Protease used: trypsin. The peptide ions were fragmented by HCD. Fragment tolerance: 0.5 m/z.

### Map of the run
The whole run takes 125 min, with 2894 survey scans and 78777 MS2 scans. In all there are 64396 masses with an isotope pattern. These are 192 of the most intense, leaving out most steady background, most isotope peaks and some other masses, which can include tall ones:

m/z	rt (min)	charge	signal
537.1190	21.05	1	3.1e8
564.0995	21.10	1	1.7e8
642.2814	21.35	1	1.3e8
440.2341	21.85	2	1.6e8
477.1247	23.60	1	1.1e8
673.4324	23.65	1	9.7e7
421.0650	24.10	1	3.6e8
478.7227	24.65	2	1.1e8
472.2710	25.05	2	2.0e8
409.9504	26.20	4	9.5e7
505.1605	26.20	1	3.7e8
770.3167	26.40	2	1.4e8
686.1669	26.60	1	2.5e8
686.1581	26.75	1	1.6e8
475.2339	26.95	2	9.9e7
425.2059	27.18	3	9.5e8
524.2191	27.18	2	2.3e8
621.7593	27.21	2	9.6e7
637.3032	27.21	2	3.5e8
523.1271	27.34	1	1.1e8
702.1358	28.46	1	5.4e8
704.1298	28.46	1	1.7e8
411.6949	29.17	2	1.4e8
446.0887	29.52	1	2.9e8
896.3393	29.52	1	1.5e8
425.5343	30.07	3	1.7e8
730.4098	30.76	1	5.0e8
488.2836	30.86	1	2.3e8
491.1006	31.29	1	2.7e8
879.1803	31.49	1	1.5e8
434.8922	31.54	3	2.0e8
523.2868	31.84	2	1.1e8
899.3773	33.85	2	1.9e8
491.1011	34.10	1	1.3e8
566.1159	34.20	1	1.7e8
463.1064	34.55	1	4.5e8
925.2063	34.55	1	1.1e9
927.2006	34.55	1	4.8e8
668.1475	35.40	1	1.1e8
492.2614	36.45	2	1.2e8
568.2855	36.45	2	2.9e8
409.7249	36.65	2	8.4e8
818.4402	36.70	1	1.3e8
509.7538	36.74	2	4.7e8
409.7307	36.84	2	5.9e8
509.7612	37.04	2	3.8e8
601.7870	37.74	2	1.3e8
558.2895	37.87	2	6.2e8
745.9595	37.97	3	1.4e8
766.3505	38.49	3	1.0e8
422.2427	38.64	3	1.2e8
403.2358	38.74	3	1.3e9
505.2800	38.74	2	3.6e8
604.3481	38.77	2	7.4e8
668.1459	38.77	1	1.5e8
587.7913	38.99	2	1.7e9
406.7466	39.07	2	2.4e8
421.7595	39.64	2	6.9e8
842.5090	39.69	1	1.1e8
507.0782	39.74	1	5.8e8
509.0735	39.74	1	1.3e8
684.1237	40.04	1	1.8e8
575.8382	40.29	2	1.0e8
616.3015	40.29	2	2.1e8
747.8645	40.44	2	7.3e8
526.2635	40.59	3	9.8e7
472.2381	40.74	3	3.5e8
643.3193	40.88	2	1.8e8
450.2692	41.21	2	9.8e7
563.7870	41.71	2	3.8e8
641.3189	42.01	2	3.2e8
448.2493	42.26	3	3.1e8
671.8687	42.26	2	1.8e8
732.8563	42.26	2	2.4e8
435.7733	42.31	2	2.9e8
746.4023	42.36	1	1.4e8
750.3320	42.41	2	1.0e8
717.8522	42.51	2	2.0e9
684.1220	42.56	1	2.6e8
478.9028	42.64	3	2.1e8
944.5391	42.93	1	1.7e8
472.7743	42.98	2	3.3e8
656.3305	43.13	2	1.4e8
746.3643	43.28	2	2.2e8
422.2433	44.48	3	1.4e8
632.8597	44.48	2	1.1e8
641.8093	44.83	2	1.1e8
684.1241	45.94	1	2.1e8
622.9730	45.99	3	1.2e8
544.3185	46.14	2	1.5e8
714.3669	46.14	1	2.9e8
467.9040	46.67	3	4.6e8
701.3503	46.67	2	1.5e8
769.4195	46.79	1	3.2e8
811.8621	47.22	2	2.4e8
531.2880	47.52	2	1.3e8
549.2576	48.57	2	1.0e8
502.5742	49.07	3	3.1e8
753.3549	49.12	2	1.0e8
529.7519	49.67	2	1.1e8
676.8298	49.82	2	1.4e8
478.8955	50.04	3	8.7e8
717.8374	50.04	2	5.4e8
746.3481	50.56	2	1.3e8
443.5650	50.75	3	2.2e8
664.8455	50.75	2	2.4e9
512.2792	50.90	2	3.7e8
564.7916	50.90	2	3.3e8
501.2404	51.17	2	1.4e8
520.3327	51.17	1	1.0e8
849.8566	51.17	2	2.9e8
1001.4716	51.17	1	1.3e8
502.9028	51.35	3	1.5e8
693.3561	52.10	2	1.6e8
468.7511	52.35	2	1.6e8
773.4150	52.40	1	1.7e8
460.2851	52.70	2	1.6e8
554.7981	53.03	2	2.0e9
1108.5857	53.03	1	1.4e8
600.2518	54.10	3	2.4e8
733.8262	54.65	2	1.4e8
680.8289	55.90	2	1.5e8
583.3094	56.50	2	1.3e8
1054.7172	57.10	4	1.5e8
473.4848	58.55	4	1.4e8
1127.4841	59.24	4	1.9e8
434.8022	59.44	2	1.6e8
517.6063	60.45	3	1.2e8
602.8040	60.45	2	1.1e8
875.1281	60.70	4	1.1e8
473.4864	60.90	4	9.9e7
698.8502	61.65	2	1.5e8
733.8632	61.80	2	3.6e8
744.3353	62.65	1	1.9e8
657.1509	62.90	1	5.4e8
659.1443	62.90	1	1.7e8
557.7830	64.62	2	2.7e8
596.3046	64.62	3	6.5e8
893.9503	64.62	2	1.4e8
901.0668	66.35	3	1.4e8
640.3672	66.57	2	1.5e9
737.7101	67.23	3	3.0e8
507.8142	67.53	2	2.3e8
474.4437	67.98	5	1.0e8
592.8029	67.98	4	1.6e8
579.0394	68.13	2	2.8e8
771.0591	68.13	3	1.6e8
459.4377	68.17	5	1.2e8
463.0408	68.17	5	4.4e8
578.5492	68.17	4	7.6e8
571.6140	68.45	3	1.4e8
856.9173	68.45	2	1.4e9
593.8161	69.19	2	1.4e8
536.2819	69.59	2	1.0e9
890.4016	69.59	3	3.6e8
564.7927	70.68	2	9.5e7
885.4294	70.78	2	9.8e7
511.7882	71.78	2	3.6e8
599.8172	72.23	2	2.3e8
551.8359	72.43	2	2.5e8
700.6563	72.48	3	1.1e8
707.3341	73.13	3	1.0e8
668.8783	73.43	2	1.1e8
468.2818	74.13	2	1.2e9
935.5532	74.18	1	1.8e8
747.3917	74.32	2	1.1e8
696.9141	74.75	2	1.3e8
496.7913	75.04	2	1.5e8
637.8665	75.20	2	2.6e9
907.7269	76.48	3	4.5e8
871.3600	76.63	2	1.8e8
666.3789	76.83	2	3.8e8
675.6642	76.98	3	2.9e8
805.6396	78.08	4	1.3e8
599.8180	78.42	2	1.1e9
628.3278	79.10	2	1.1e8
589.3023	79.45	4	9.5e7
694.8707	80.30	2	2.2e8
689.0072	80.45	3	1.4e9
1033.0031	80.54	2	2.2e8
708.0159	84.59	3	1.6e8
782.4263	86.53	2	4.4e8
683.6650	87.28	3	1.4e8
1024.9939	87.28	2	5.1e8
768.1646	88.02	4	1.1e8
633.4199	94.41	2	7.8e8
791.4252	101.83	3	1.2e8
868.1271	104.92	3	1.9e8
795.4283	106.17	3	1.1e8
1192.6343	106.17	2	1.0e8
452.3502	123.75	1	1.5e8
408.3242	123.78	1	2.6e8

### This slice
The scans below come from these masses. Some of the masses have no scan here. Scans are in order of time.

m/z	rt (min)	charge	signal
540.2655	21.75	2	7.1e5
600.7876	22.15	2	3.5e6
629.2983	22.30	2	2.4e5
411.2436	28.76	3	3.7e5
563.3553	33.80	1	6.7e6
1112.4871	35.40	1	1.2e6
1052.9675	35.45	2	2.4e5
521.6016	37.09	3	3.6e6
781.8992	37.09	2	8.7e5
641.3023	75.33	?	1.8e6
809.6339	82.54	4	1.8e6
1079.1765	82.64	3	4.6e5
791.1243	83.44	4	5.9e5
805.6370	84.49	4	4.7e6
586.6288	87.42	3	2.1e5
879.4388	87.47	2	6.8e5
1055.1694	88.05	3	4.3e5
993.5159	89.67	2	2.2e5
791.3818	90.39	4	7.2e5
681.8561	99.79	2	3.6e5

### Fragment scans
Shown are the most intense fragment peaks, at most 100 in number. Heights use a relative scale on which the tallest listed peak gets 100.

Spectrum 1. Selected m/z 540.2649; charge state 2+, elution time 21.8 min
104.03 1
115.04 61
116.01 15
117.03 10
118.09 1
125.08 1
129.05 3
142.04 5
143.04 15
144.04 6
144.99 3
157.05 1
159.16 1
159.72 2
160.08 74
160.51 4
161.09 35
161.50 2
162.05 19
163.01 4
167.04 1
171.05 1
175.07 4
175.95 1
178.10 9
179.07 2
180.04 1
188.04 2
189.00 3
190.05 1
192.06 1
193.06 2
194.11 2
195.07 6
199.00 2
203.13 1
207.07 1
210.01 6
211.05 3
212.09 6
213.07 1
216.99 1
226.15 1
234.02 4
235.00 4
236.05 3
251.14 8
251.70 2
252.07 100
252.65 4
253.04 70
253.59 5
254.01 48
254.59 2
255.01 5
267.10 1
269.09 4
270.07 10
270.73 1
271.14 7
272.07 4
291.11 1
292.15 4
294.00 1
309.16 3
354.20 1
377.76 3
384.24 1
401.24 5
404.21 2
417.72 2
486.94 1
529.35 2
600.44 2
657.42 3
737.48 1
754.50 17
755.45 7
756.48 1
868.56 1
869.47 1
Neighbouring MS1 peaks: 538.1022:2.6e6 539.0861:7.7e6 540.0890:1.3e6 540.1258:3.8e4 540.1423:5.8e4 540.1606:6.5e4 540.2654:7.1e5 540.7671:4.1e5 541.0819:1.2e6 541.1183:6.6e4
Hits:
#1 NPNPGAQPER (confidence 90%)
Fragment ions:
175.07: y1
195.07: b2-NH3
212.09: b2
309.16: b3-NH3
377.76: y7++
401.24: y3
600.44: y5
657.42: y6
754.50: y7
755.45: y7 13C

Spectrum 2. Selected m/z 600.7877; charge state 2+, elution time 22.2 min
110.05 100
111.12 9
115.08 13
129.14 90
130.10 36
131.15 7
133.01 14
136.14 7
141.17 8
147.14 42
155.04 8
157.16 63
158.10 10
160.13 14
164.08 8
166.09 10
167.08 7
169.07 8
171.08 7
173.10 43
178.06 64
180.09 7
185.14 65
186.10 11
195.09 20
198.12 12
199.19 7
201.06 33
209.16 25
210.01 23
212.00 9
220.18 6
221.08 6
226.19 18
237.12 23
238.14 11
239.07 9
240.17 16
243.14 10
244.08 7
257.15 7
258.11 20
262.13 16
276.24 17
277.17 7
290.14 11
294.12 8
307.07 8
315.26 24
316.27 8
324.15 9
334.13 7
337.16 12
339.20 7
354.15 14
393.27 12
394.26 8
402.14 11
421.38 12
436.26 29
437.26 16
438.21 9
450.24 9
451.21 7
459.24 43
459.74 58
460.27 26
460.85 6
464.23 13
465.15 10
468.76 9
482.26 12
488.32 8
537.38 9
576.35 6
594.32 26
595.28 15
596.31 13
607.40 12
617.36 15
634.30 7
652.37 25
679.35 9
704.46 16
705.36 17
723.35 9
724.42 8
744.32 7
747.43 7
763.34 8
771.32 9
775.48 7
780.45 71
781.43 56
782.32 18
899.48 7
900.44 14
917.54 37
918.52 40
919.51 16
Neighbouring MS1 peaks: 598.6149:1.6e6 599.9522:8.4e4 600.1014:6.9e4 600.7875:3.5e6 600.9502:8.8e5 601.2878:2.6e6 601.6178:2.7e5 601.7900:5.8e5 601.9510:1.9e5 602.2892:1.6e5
Hits:
#1 ALVHGEGTC[+57.0215]EK (confidence 99%)
Fragment ions:
110.05: Imm-H
129.14: y1-H2O
147.14: y1
157.16: a2
185.14: b2
276.24: y2
393.27: a4
421.38: b4
436.26: y3
459.24: y8++
537.38: y4
576.35: y5-H2O
594.32: y5
607.40: b6
705.36: y6-H2O
723.35: y6
747.43: b8-H2O
763.34: y7-NH3
780.45: y7
899.48: y8-H2O
900.44: y8-NH3
917.54: y8

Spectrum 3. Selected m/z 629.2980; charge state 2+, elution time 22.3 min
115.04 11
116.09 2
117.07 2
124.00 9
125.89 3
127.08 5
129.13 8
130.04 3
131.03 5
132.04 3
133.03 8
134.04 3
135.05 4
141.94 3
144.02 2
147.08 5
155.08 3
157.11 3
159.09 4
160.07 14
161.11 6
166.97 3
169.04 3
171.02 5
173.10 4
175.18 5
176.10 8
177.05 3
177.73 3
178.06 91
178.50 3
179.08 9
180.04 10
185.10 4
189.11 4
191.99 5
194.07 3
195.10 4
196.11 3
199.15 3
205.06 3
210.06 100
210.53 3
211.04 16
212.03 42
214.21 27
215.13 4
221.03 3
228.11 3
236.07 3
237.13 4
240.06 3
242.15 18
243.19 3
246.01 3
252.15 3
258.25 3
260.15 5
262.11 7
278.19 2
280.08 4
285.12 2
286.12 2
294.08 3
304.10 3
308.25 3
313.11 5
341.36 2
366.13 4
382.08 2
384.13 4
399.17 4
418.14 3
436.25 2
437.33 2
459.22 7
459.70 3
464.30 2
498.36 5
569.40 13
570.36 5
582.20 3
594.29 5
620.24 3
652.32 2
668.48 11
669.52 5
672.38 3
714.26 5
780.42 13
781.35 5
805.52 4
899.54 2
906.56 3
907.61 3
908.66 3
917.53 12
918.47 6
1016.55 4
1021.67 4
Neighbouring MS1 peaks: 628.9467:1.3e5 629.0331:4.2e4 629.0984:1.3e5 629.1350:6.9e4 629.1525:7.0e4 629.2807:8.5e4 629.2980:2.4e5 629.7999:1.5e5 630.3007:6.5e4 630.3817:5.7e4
Hits:
#1 [+57.0215]-ALVHGEGTC[+57.0215]EK (confidence 30%)
Fragment ions:
129.13: b1
147.08: y1
214.21: a2
242.15: b2
258.25: y2-H2O
341.36: b3
436.25: y3
594.29: y5
780.42: y7
781.35: y7 13C
917.53: y8
918.47: y8 13C
1016.55: y9

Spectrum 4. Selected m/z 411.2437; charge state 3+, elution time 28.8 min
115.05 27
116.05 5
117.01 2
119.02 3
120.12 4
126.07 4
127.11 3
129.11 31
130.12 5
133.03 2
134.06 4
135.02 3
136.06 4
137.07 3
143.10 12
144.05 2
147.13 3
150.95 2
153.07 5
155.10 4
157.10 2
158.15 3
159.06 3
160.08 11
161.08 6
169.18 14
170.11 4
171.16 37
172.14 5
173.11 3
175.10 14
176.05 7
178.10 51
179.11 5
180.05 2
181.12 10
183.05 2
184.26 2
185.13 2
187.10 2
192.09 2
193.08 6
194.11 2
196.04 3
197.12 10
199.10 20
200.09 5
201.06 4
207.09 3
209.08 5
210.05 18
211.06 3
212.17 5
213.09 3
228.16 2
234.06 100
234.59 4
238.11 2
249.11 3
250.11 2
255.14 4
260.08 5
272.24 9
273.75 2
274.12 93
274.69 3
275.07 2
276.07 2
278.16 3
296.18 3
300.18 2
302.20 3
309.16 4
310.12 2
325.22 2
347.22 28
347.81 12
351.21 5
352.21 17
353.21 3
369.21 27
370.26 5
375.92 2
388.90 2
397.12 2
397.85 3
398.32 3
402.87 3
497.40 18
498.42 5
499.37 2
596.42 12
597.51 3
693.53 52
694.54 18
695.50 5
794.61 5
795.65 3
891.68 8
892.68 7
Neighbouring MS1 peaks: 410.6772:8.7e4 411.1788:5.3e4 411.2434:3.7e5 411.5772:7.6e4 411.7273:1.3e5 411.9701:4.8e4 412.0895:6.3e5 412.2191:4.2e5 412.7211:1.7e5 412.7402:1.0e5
Hits:
#1 AAPTPTPVKPPR (confidence 99%)
Fragment ions:
115.05: a2
143.10: b2
171.16: b4++
175.10: y1
212.17: a3
272.24: y2
347.22: y6++
352.21: y3-NH3
353.21: y3-NH3 13C
369.21: y3
370.26: y3 13C
497.40: y4
498.42: y4 13C
596.42: y5
597.51: y5 13C
693.53: y6
694.54: y6 13C
794.61: y7
795.65: y7 13C
891.68: y8

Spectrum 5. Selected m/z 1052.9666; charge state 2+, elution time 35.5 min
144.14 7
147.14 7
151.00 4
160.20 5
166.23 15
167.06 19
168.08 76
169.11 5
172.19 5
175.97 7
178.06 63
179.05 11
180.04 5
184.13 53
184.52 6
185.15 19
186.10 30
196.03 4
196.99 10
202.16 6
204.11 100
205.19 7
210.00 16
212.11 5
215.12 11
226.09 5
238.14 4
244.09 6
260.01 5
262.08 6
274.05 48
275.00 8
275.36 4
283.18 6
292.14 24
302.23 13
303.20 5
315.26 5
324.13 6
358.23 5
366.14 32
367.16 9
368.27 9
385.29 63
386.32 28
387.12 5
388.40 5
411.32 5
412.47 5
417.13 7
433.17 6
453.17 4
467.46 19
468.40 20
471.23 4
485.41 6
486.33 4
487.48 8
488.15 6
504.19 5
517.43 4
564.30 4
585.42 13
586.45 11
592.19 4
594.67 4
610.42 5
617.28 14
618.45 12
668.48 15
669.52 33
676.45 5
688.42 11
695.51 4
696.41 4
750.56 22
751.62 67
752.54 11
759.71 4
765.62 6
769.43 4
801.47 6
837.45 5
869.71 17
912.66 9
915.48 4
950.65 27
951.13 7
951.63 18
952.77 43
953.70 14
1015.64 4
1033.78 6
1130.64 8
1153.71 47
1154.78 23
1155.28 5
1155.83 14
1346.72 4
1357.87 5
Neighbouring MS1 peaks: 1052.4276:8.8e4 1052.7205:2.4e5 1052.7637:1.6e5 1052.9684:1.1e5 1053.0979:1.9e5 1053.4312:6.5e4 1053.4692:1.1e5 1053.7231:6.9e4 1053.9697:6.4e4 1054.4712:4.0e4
Hits:
#1 DENEAESEADKQAALAGNDK (confidence 70%)
Fragment ions:
147.14: y1
244.09: y2-H2O
262.08: y2
358.23: y3-H2O
433.17: y4
471.23: b4-NH3
488.15: b4
504.19: y5
617.28: y6
688.42: y7
1015.64: y10
1130.64: y11
1346.72: b12

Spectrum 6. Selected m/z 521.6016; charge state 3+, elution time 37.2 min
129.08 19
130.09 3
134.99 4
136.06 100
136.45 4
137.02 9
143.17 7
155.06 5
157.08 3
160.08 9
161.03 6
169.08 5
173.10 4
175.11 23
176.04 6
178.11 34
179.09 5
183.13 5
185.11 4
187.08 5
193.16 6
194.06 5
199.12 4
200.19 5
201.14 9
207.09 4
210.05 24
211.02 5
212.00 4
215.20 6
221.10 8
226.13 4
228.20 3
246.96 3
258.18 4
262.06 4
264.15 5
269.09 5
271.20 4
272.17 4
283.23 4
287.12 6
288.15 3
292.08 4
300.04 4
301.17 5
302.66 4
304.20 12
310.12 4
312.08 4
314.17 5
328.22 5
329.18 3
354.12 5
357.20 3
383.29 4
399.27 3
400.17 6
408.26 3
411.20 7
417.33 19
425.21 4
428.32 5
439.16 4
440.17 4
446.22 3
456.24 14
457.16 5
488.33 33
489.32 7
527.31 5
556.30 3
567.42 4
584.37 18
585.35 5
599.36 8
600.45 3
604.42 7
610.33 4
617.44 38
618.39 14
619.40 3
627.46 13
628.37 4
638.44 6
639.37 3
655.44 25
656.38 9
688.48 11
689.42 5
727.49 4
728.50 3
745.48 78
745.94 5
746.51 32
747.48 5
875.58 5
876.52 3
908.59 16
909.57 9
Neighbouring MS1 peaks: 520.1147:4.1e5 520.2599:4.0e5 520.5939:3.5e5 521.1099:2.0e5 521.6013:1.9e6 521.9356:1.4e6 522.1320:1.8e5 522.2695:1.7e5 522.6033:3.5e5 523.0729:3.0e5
Hits:
#1 KVGGNAGAYGAEALER (confidence 99%)
Fragment ions:
136.06: Imm-Y
175.11: y1
228.20: b2
304.20: y2
399.27: y3-H2O
417.33: y3
456.24: b5
457.16: b5 13C
488.33: y4
489.32: y4 13C
527.31: b6
567.42: b7-NH3
584.37: b7
585.35: b7 13C
599.36: y5-H2O
617.44: y5
618.39: y5 13C
655.44: b8
656.38: b8 13C
688.48: y6
689.42: y6 13C
727.49: y7-H2O
745.48: y7
875.58: b10
876.52: b10 13C
908.59: y8
909.57: y8 13C

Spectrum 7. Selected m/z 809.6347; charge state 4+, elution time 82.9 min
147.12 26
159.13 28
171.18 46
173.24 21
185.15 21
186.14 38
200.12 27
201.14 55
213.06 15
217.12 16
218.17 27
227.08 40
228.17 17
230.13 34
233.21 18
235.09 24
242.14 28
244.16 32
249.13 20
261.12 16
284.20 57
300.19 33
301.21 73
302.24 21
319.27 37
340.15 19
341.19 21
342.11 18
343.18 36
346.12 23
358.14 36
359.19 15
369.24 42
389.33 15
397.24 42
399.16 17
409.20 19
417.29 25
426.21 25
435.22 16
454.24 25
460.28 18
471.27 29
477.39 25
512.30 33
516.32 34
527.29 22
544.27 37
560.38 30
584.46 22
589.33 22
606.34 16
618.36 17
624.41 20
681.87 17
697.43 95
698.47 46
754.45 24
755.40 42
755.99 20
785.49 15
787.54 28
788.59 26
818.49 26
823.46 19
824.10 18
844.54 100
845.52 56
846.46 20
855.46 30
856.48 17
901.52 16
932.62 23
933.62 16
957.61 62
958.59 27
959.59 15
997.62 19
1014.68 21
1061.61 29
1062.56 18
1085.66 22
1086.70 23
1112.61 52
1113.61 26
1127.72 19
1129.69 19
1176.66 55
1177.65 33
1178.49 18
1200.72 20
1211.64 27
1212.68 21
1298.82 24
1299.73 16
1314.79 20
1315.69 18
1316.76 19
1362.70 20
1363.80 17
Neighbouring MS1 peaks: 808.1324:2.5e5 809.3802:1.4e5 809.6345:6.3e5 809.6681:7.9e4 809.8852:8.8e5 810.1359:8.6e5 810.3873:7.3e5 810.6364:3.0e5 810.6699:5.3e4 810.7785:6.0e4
Hits:
#1 [+57.0215]-KDPEGLFLQDNIVAEFSVDENGHM[+15.9949]SATAK (confidence 50%)
#2 K[+57.0215]DPEGLFLQDNIVAEFSVDENGHM[+15.9949]SATAK (confidence 20%)
#3 KDPE[+57.0215]GLFLQDNIVAEFSVDENGHM[+15.9949]SATAK (confidence 15%)
Positional isomers that this scan does not fully resolve.
Fragment ions for the first candidate:
147.12: y1
186.14: b1
218.17: y2
284.20: b2-NH3
301.21: b2
319.27: y3
460.28: y5-NH3
477.39: y5
527.29: b4
584.46: b5
606.34: y6-H2O
624.41: y6
681.87: y13++
697.43: b6
698.47: b6 13C
755.40: y14++
818.49: y8
844.54: b7
845.52: b7 13C
932.62: y9
933.62: y9 13C
957.61: b8
958.59: b8 13C
1061.61: y10
1062.56: y10 13C
1085.66: b9
1176.66: y11
1177.65: y11 13C
1200.72: b10 or b21-H2O++
1314.79: b11
1315.69: b11 13C
1362.70: y13
1363.80: y13 13C

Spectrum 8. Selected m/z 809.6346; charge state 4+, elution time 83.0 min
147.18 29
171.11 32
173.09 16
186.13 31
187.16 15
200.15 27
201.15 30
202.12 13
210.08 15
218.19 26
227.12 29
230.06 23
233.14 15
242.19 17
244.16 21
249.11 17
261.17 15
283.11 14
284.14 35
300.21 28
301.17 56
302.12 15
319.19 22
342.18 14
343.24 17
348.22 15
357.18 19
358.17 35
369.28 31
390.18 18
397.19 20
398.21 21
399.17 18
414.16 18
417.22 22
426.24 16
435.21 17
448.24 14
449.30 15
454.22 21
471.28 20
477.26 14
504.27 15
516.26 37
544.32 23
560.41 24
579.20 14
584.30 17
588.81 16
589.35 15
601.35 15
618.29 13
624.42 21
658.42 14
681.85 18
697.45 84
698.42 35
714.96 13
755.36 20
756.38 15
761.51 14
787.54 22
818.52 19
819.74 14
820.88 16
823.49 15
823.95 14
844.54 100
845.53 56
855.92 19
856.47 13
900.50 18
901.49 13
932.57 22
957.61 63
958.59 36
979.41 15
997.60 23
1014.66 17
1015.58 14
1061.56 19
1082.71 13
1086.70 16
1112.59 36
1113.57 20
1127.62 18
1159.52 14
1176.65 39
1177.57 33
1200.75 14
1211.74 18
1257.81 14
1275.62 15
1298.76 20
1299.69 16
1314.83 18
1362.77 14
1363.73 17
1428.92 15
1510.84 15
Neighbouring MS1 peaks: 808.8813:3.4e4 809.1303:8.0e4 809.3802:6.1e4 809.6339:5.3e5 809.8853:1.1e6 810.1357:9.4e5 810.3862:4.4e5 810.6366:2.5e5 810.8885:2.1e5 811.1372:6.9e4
Hits:
#1 [+57.0215]-KDPEGLFLQDNIVAEFSVDENGHM[+15.9949]SATAK (confidence 60%)
#2 K[+57.0215]DPEGLFLQDNIVAEFSVDENGHM[+15.9949]SATAK (confidence 10%)
Positional isomers that this scan does not fully resolve.
Fragment ions for the first candidate:
147.18: y1
186.13: b1
201.15: y2-NH3
218.19: y2
301.17: b2
319.19: y3
390.18: y4
398.21: b3
477.26: y5
584.30: b5
588.81: y11++
624.42: y6
681.85: y13++
697.45: b6
698.42: b6 13C
755.36: y14++
761.51: y7
818.52: y8
844.54: b7
845.53: b7 13C
932.57: y9
957.61: b8
958.59: b8 13C
1061.56: y10
1159.52: y11-NH3
1176.65: y11
1177.57: y11 13C
1200.75: b10 or b21-H2O++
1275.62: y12
1314.83: b11
1362.77: y13

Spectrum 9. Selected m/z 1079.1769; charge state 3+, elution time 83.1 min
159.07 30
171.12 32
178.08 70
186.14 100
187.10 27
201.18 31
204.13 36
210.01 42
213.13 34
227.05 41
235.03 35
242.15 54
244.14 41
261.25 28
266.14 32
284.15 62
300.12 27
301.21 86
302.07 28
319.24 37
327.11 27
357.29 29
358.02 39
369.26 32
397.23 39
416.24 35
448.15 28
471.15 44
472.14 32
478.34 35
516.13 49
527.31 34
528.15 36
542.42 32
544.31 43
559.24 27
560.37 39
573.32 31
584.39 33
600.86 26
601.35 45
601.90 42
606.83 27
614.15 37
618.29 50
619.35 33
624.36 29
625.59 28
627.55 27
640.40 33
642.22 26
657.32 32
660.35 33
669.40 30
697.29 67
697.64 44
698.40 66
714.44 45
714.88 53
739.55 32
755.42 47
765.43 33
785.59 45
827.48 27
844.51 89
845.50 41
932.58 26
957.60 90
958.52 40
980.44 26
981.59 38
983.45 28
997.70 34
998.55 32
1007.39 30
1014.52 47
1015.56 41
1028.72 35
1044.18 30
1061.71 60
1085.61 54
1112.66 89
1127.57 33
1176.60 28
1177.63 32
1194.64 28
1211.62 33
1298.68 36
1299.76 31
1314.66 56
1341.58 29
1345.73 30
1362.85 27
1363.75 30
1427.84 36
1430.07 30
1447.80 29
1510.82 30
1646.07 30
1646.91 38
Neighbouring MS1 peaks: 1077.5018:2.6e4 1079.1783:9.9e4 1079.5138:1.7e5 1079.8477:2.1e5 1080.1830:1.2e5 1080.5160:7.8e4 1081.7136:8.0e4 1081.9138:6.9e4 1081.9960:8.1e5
Hits:
#1 [+57.0215]-KDPEGLFLQDNIVAEFSVDENGHM[+15.9949]SATAK (confidence 35%)
#2 K[+57.0215]DPEGLFLQDNIVAEFSVDENGHM[+15.9949]SATAK (confidence 20%)
#3 KDPE[+57.0215]GLFLQDNIVAEFSVDENGHM[+15.9949]SATAK (confidence 15%)
Positional isomers that this scan does not fully resolve.
Fragment ions for the first candidate:
186.14: b1
301.21: b2
319.24: y3
527.31: b4
584.39: b5
600.86: b10++
624.36: y6
669.40: a6
714.44: b12++
755.42: y14++
827.48: b7-NH3
844.51: b7
845.50: b7 13C
932.58: y9
957.60: b8
958.52: b8 13C
1085.61: b9
1176.60: y11
1314.66: b11
1427.84: b12

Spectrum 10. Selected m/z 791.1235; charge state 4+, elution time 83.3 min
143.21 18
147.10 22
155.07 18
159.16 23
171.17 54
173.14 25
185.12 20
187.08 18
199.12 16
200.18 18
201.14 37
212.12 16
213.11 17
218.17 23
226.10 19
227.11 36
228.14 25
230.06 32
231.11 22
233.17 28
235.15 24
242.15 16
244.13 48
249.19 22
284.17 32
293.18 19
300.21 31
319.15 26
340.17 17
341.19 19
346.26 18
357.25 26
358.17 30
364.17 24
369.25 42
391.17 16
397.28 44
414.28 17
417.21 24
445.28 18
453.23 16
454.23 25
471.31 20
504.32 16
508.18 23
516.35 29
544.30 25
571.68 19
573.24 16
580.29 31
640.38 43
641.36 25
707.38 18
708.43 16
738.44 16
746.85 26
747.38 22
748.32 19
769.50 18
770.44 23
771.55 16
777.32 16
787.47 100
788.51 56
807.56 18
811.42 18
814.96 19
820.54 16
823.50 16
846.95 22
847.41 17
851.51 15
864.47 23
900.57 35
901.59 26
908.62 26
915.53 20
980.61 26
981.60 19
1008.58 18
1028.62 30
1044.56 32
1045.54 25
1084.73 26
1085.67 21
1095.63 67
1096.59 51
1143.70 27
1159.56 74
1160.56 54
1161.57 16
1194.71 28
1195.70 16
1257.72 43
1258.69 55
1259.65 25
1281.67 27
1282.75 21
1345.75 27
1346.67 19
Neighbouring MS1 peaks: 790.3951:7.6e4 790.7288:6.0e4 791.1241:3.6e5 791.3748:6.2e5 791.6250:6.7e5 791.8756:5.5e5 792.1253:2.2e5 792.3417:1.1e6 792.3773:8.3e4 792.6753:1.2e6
Hits: no peptide assigned

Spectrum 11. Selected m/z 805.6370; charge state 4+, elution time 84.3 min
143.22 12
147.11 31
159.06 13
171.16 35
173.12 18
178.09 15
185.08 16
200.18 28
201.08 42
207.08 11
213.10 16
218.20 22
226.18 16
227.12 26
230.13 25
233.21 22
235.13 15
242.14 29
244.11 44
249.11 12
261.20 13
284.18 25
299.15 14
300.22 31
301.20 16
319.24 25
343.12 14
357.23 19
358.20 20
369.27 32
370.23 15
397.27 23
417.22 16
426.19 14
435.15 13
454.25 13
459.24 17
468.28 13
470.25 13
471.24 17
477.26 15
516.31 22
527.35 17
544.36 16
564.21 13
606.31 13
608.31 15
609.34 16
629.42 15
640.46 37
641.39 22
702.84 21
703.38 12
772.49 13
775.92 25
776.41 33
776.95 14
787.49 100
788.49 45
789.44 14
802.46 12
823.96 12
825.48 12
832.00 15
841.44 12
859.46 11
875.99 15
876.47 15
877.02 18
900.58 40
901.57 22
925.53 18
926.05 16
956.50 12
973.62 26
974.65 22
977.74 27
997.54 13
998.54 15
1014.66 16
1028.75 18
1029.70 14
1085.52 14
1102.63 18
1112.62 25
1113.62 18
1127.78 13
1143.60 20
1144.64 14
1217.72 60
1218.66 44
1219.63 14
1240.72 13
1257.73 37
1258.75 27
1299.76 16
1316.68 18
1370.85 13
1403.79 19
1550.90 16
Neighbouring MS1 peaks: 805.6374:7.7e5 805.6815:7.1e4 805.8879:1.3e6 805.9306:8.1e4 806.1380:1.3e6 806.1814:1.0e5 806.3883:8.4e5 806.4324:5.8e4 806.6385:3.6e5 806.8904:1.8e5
Hits:
#1 KDPEGLFLQDNIVAEFSVDENGH[+57.0215]MSATAK (confidence 70%)
Fragment ions:
147.11: y1
171.16: b3++
200.18: y2-H2O
218.20: y2
226.18: b2-H2O
244.11: b2
319.24: y3
470.25: b4
477.26: y5
527.35: b5
608.31: y6
609.34: y11++
629.42: b11++
640.46: b6
775.92: y14++
787.49: b7
788.49: b7 13C
802.46: y7
841.44: y8-H2O
859.46: y8
875.99: y16++
900.58: b8
901.57: b8 13C
925.53: y17++
956.50: y9-NH3
973.62: y9
1028.75: b9
1029.70: b9 13C
1085.52: y10-NH3
1102.63: y10
1143.60: b10
1144.64: b10 13C
1257.73: b11
1258.75: b11 13C
1316.68: y12
1370.85: b12
1403.79: y13
1550.90: y14

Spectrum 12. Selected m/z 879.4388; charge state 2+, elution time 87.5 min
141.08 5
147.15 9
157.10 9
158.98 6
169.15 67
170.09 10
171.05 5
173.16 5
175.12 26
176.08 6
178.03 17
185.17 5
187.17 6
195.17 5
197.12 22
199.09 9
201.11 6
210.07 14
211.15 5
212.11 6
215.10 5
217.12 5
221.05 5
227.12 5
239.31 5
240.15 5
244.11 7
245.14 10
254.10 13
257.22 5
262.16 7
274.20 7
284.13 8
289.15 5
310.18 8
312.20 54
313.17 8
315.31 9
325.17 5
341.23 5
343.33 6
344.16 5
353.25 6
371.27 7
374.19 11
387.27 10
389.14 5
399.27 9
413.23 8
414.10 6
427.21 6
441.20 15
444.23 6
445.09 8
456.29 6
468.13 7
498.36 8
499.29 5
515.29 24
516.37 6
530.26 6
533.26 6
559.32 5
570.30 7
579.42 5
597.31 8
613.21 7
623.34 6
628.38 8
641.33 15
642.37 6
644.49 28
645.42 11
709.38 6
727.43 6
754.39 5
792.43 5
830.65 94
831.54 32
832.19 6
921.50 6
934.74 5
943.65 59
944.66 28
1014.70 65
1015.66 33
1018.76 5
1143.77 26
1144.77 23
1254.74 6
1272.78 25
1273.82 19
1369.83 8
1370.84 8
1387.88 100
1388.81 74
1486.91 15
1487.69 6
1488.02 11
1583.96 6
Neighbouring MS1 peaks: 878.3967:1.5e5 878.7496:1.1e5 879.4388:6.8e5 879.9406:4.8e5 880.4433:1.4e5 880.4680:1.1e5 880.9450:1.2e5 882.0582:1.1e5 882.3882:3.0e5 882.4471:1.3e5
Hits:
#1 SSPVDEEALWEQLVR (confidence 99%)
Fragment ions:
147.15: a2
157.10: b2-H2O
175.12: b2 or y1
254.10: b3-H2O
257.22: y2-NH3
274.20: y2
343.33: a4
353.25: b4-H2O
371.27: b4
387.27: y3
498.36: y4-NH3
515.29: y4
516.37: y4 13C
597.31: b6-H2O
644.49: y5
645.42: y5 13C
830.65: y6
831.54: y6 13C
943.65: y7
944.66: y7 13C
1014.70: y8
1015.66: y8 13C
1143.77: y9
1144.77: y9 13C
1254.74: y10-H2O
1272.78: y10
1273.82: y10 13C
1369.83: y11-H2O
1370.84: y11-NH3
1387.88: y11
1388.81: y11 13C
1486.91: y12

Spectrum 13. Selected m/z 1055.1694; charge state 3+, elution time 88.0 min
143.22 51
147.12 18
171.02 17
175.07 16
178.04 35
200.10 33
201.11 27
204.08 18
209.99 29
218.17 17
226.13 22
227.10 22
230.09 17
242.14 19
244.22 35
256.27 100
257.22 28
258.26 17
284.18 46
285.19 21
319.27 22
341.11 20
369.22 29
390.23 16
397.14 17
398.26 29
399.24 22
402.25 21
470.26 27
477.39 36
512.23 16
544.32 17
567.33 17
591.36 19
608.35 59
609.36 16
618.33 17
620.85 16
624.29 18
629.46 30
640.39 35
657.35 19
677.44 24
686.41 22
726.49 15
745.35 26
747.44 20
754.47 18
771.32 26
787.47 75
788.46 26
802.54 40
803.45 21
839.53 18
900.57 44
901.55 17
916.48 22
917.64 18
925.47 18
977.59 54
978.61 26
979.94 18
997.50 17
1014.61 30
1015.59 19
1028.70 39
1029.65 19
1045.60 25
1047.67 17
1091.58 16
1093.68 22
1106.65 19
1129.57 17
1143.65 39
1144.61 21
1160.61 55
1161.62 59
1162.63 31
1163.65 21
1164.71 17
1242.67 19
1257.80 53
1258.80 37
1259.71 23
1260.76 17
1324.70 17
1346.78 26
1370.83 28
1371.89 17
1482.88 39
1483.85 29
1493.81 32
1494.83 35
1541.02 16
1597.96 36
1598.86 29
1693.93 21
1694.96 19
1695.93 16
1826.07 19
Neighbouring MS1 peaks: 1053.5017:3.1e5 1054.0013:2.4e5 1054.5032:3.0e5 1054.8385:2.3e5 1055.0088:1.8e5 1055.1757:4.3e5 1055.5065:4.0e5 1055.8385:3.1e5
Hits:
#1 KDPEGLFLQDN[+0.9840]IVAEFSVDENGHMSATAK (confidence 65%)
#2 KDPEGLFLQ[+0.9840]DNIVAEFSVDENGHMSATAK (confidence 25%)
Positional isomers that this scan does not fully resolve.
Fragment ions for the first candidate:
147.12: y1
218.17: y2
226.13: b2-H2O
244.22: b2
319.27: y3
390.23: y4
470.26: b4
477.39: y5
591.36: y6-NH3
608.35: y6
609.36: y6 13C
640.39: b6
686.41: b12++
745.35: y7
747.44: y14++
787.47: b7
788.46: b7 13C
802.54: y8
803.45: y8 13C
900.57: b8
901.55: b8 13C
916.48: y9
1028.70: b9
1029.65: b9 13C
1045.60: y10
1143.65: b10
1144.61: b10 13C
1160.61: y11
1242.67: y12-NH3
1346.78: y13
1493.81: y14
1494.83: y14 13C
1693.93: y16
1694.96: y16 13C

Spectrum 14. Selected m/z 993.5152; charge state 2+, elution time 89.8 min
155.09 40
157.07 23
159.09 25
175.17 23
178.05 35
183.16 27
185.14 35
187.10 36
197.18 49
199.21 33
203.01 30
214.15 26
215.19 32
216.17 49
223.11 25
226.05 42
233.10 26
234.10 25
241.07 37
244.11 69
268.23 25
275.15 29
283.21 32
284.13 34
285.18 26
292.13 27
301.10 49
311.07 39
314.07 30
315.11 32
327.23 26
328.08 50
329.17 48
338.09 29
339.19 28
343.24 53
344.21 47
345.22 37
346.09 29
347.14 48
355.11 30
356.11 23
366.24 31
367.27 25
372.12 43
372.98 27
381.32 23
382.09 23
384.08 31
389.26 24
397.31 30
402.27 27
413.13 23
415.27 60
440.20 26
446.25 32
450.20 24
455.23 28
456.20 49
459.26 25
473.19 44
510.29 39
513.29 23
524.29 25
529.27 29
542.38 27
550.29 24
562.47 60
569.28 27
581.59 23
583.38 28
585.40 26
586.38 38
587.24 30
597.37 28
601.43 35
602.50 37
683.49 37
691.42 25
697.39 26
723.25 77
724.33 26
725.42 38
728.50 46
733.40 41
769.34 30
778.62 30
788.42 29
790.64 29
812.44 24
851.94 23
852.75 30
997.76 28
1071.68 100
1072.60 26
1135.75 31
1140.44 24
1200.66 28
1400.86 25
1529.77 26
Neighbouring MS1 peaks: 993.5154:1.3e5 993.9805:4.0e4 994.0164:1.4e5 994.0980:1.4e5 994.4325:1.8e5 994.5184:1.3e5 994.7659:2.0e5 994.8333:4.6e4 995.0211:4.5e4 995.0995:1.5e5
Hits:
#1 LTNEGAISEPVFAFYLSK (confidence 99%)
Fragment ions:
187.10: a2
197.18: b2-H2O
215.19: b2
301.10: a3
347.14: y3
440.20: b4-H2O
510.29: y4
569.28: b6-NH3
586.38: b6
728.50: y6
769.34: b8-NH3
1071.68: y9
1072.60: y9 13C
1200.66: y10
1400.86: y12

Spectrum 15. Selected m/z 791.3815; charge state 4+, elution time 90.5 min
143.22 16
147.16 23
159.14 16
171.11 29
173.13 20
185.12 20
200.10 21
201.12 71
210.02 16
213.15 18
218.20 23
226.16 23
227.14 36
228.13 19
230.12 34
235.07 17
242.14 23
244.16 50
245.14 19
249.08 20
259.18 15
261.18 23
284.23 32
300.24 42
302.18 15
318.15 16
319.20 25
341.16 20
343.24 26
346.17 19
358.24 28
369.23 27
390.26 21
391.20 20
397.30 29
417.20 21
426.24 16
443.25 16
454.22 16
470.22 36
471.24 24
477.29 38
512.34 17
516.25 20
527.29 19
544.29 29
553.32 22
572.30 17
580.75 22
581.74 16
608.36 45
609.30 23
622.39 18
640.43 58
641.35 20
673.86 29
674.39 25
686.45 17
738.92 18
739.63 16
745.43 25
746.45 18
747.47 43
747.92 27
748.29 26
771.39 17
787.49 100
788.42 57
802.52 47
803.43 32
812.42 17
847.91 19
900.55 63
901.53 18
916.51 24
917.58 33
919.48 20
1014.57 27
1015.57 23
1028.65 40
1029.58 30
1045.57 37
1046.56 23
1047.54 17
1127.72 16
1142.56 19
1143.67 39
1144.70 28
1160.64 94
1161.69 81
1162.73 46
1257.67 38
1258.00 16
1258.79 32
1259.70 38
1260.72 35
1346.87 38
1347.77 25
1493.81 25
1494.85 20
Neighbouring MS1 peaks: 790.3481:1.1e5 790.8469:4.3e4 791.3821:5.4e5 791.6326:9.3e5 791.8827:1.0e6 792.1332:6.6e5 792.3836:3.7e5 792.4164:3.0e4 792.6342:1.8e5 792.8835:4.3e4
Hits:
#1 KDPEGLFLQDNIVAEFSVDENGHMSATAK (confidence 99%)
Fragment ions:
147.16: y1
218.20: y2
244.16: b2
319.20: y3
390.26: y4
470.22: b4
477.29: y5
527.29: b5
608.36: y6
609.30: y6 13C
622.39: b6-H2O
640.43: b6
641.35: b6 13C
673.86: y13++
745.43: y7
747.47: y14++
787.49: b7
788.42: b7 13C
802.52: y8
900.55: b8
901.53: b8 13C
916.51: y9
1028.65: b9
1029.58: b9 13C
1045.57: y10
1046.56: y10 13C
1142.56: y11-H2O
1143.67: b10
1144.70: b10 13C
1160.64: y11
1161.69: y11 13C
1257.67: b11
1259.70: y12
1260.72: y12 13C
1493.81: y14
1494.85: y14 13C

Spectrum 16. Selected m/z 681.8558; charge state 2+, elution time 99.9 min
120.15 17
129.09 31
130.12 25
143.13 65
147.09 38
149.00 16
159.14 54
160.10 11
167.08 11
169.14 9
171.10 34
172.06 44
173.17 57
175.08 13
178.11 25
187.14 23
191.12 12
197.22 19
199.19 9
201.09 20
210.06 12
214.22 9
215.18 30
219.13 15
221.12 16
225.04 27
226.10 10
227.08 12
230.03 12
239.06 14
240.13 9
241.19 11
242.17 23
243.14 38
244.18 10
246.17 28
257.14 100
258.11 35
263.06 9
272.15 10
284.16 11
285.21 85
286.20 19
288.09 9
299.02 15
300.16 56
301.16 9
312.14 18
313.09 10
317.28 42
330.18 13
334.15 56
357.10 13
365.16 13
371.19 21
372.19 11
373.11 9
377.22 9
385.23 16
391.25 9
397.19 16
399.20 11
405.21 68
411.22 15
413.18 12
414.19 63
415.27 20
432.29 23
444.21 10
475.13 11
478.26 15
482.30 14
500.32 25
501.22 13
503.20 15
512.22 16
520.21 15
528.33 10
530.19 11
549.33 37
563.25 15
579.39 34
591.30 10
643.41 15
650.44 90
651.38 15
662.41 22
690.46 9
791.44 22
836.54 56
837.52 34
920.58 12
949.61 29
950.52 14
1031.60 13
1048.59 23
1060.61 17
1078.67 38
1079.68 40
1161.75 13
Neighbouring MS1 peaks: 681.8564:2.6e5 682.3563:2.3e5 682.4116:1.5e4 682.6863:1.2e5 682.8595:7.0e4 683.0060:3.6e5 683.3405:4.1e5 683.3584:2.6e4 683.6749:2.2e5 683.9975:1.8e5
Hits:
#1 [+43.0058]-AGIELWAFDAVK (confidence 85%)
Fragment ions:
120.15: Imm-F
129.09: y1-H2O
147.09: y1
159.14: Imm-W
172.06: b2
246.17: y2
257.14: a3
285.21: b3
317.28: y3
414.19: b4
432.29: y4
579.39: y5
650.44: y6
651.38: y6 13C
836.54: y7
837.52: y7 13C
949.61: y8
950.52: y8 13C
1060.61: y9-H2O
1078.67: y9

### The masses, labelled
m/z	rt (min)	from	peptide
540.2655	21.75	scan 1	NPNPGAQPER
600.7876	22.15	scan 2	ALVHGEGTC[+57.0215]EK
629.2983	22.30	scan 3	[+57.0215]-ALVHGEGTC[+57.0215]EK (only a guess)
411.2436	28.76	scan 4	AAPTPTPVKPPR
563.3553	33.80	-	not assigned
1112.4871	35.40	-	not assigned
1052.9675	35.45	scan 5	DENEAESEADKQAALAGNDK (uncertain)
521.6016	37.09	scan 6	KVGGNAGAYGAEALER
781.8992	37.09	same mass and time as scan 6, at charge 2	KVGGNAGAYGAEALER
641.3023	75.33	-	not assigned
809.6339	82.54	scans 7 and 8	[+57.0215]-KDPEGLFLQDNIVAEFSVDENGHM[+15.9949]SATAK (uncertain)
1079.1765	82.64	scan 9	[+57.0215]-KDPEGLFLQDNIVAEFSVDENGHM[+15.9949]SATAK (only a guess)
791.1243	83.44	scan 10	not assigned
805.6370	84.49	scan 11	KDPEGLFLQDNIVAEFSVDENGH[+57.0215]MSATAK (uncertain)
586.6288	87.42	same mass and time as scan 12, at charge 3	SSPVDEEALWEQLVR
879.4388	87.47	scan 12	SSPVDEEALWEQLVR
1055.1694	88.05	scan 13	KDPEGLFLQDN[+0.9840]IVAEFSVDENGHMSATAK (site uncertain)
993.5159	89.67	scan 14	LTNEGAISEPVFAFYLSK
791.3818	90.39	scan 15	KDPEGLFLQDNIVAEFSVDENGHMSATAK
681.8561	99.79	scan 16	[+43.0058]-AGIELWAFDAVK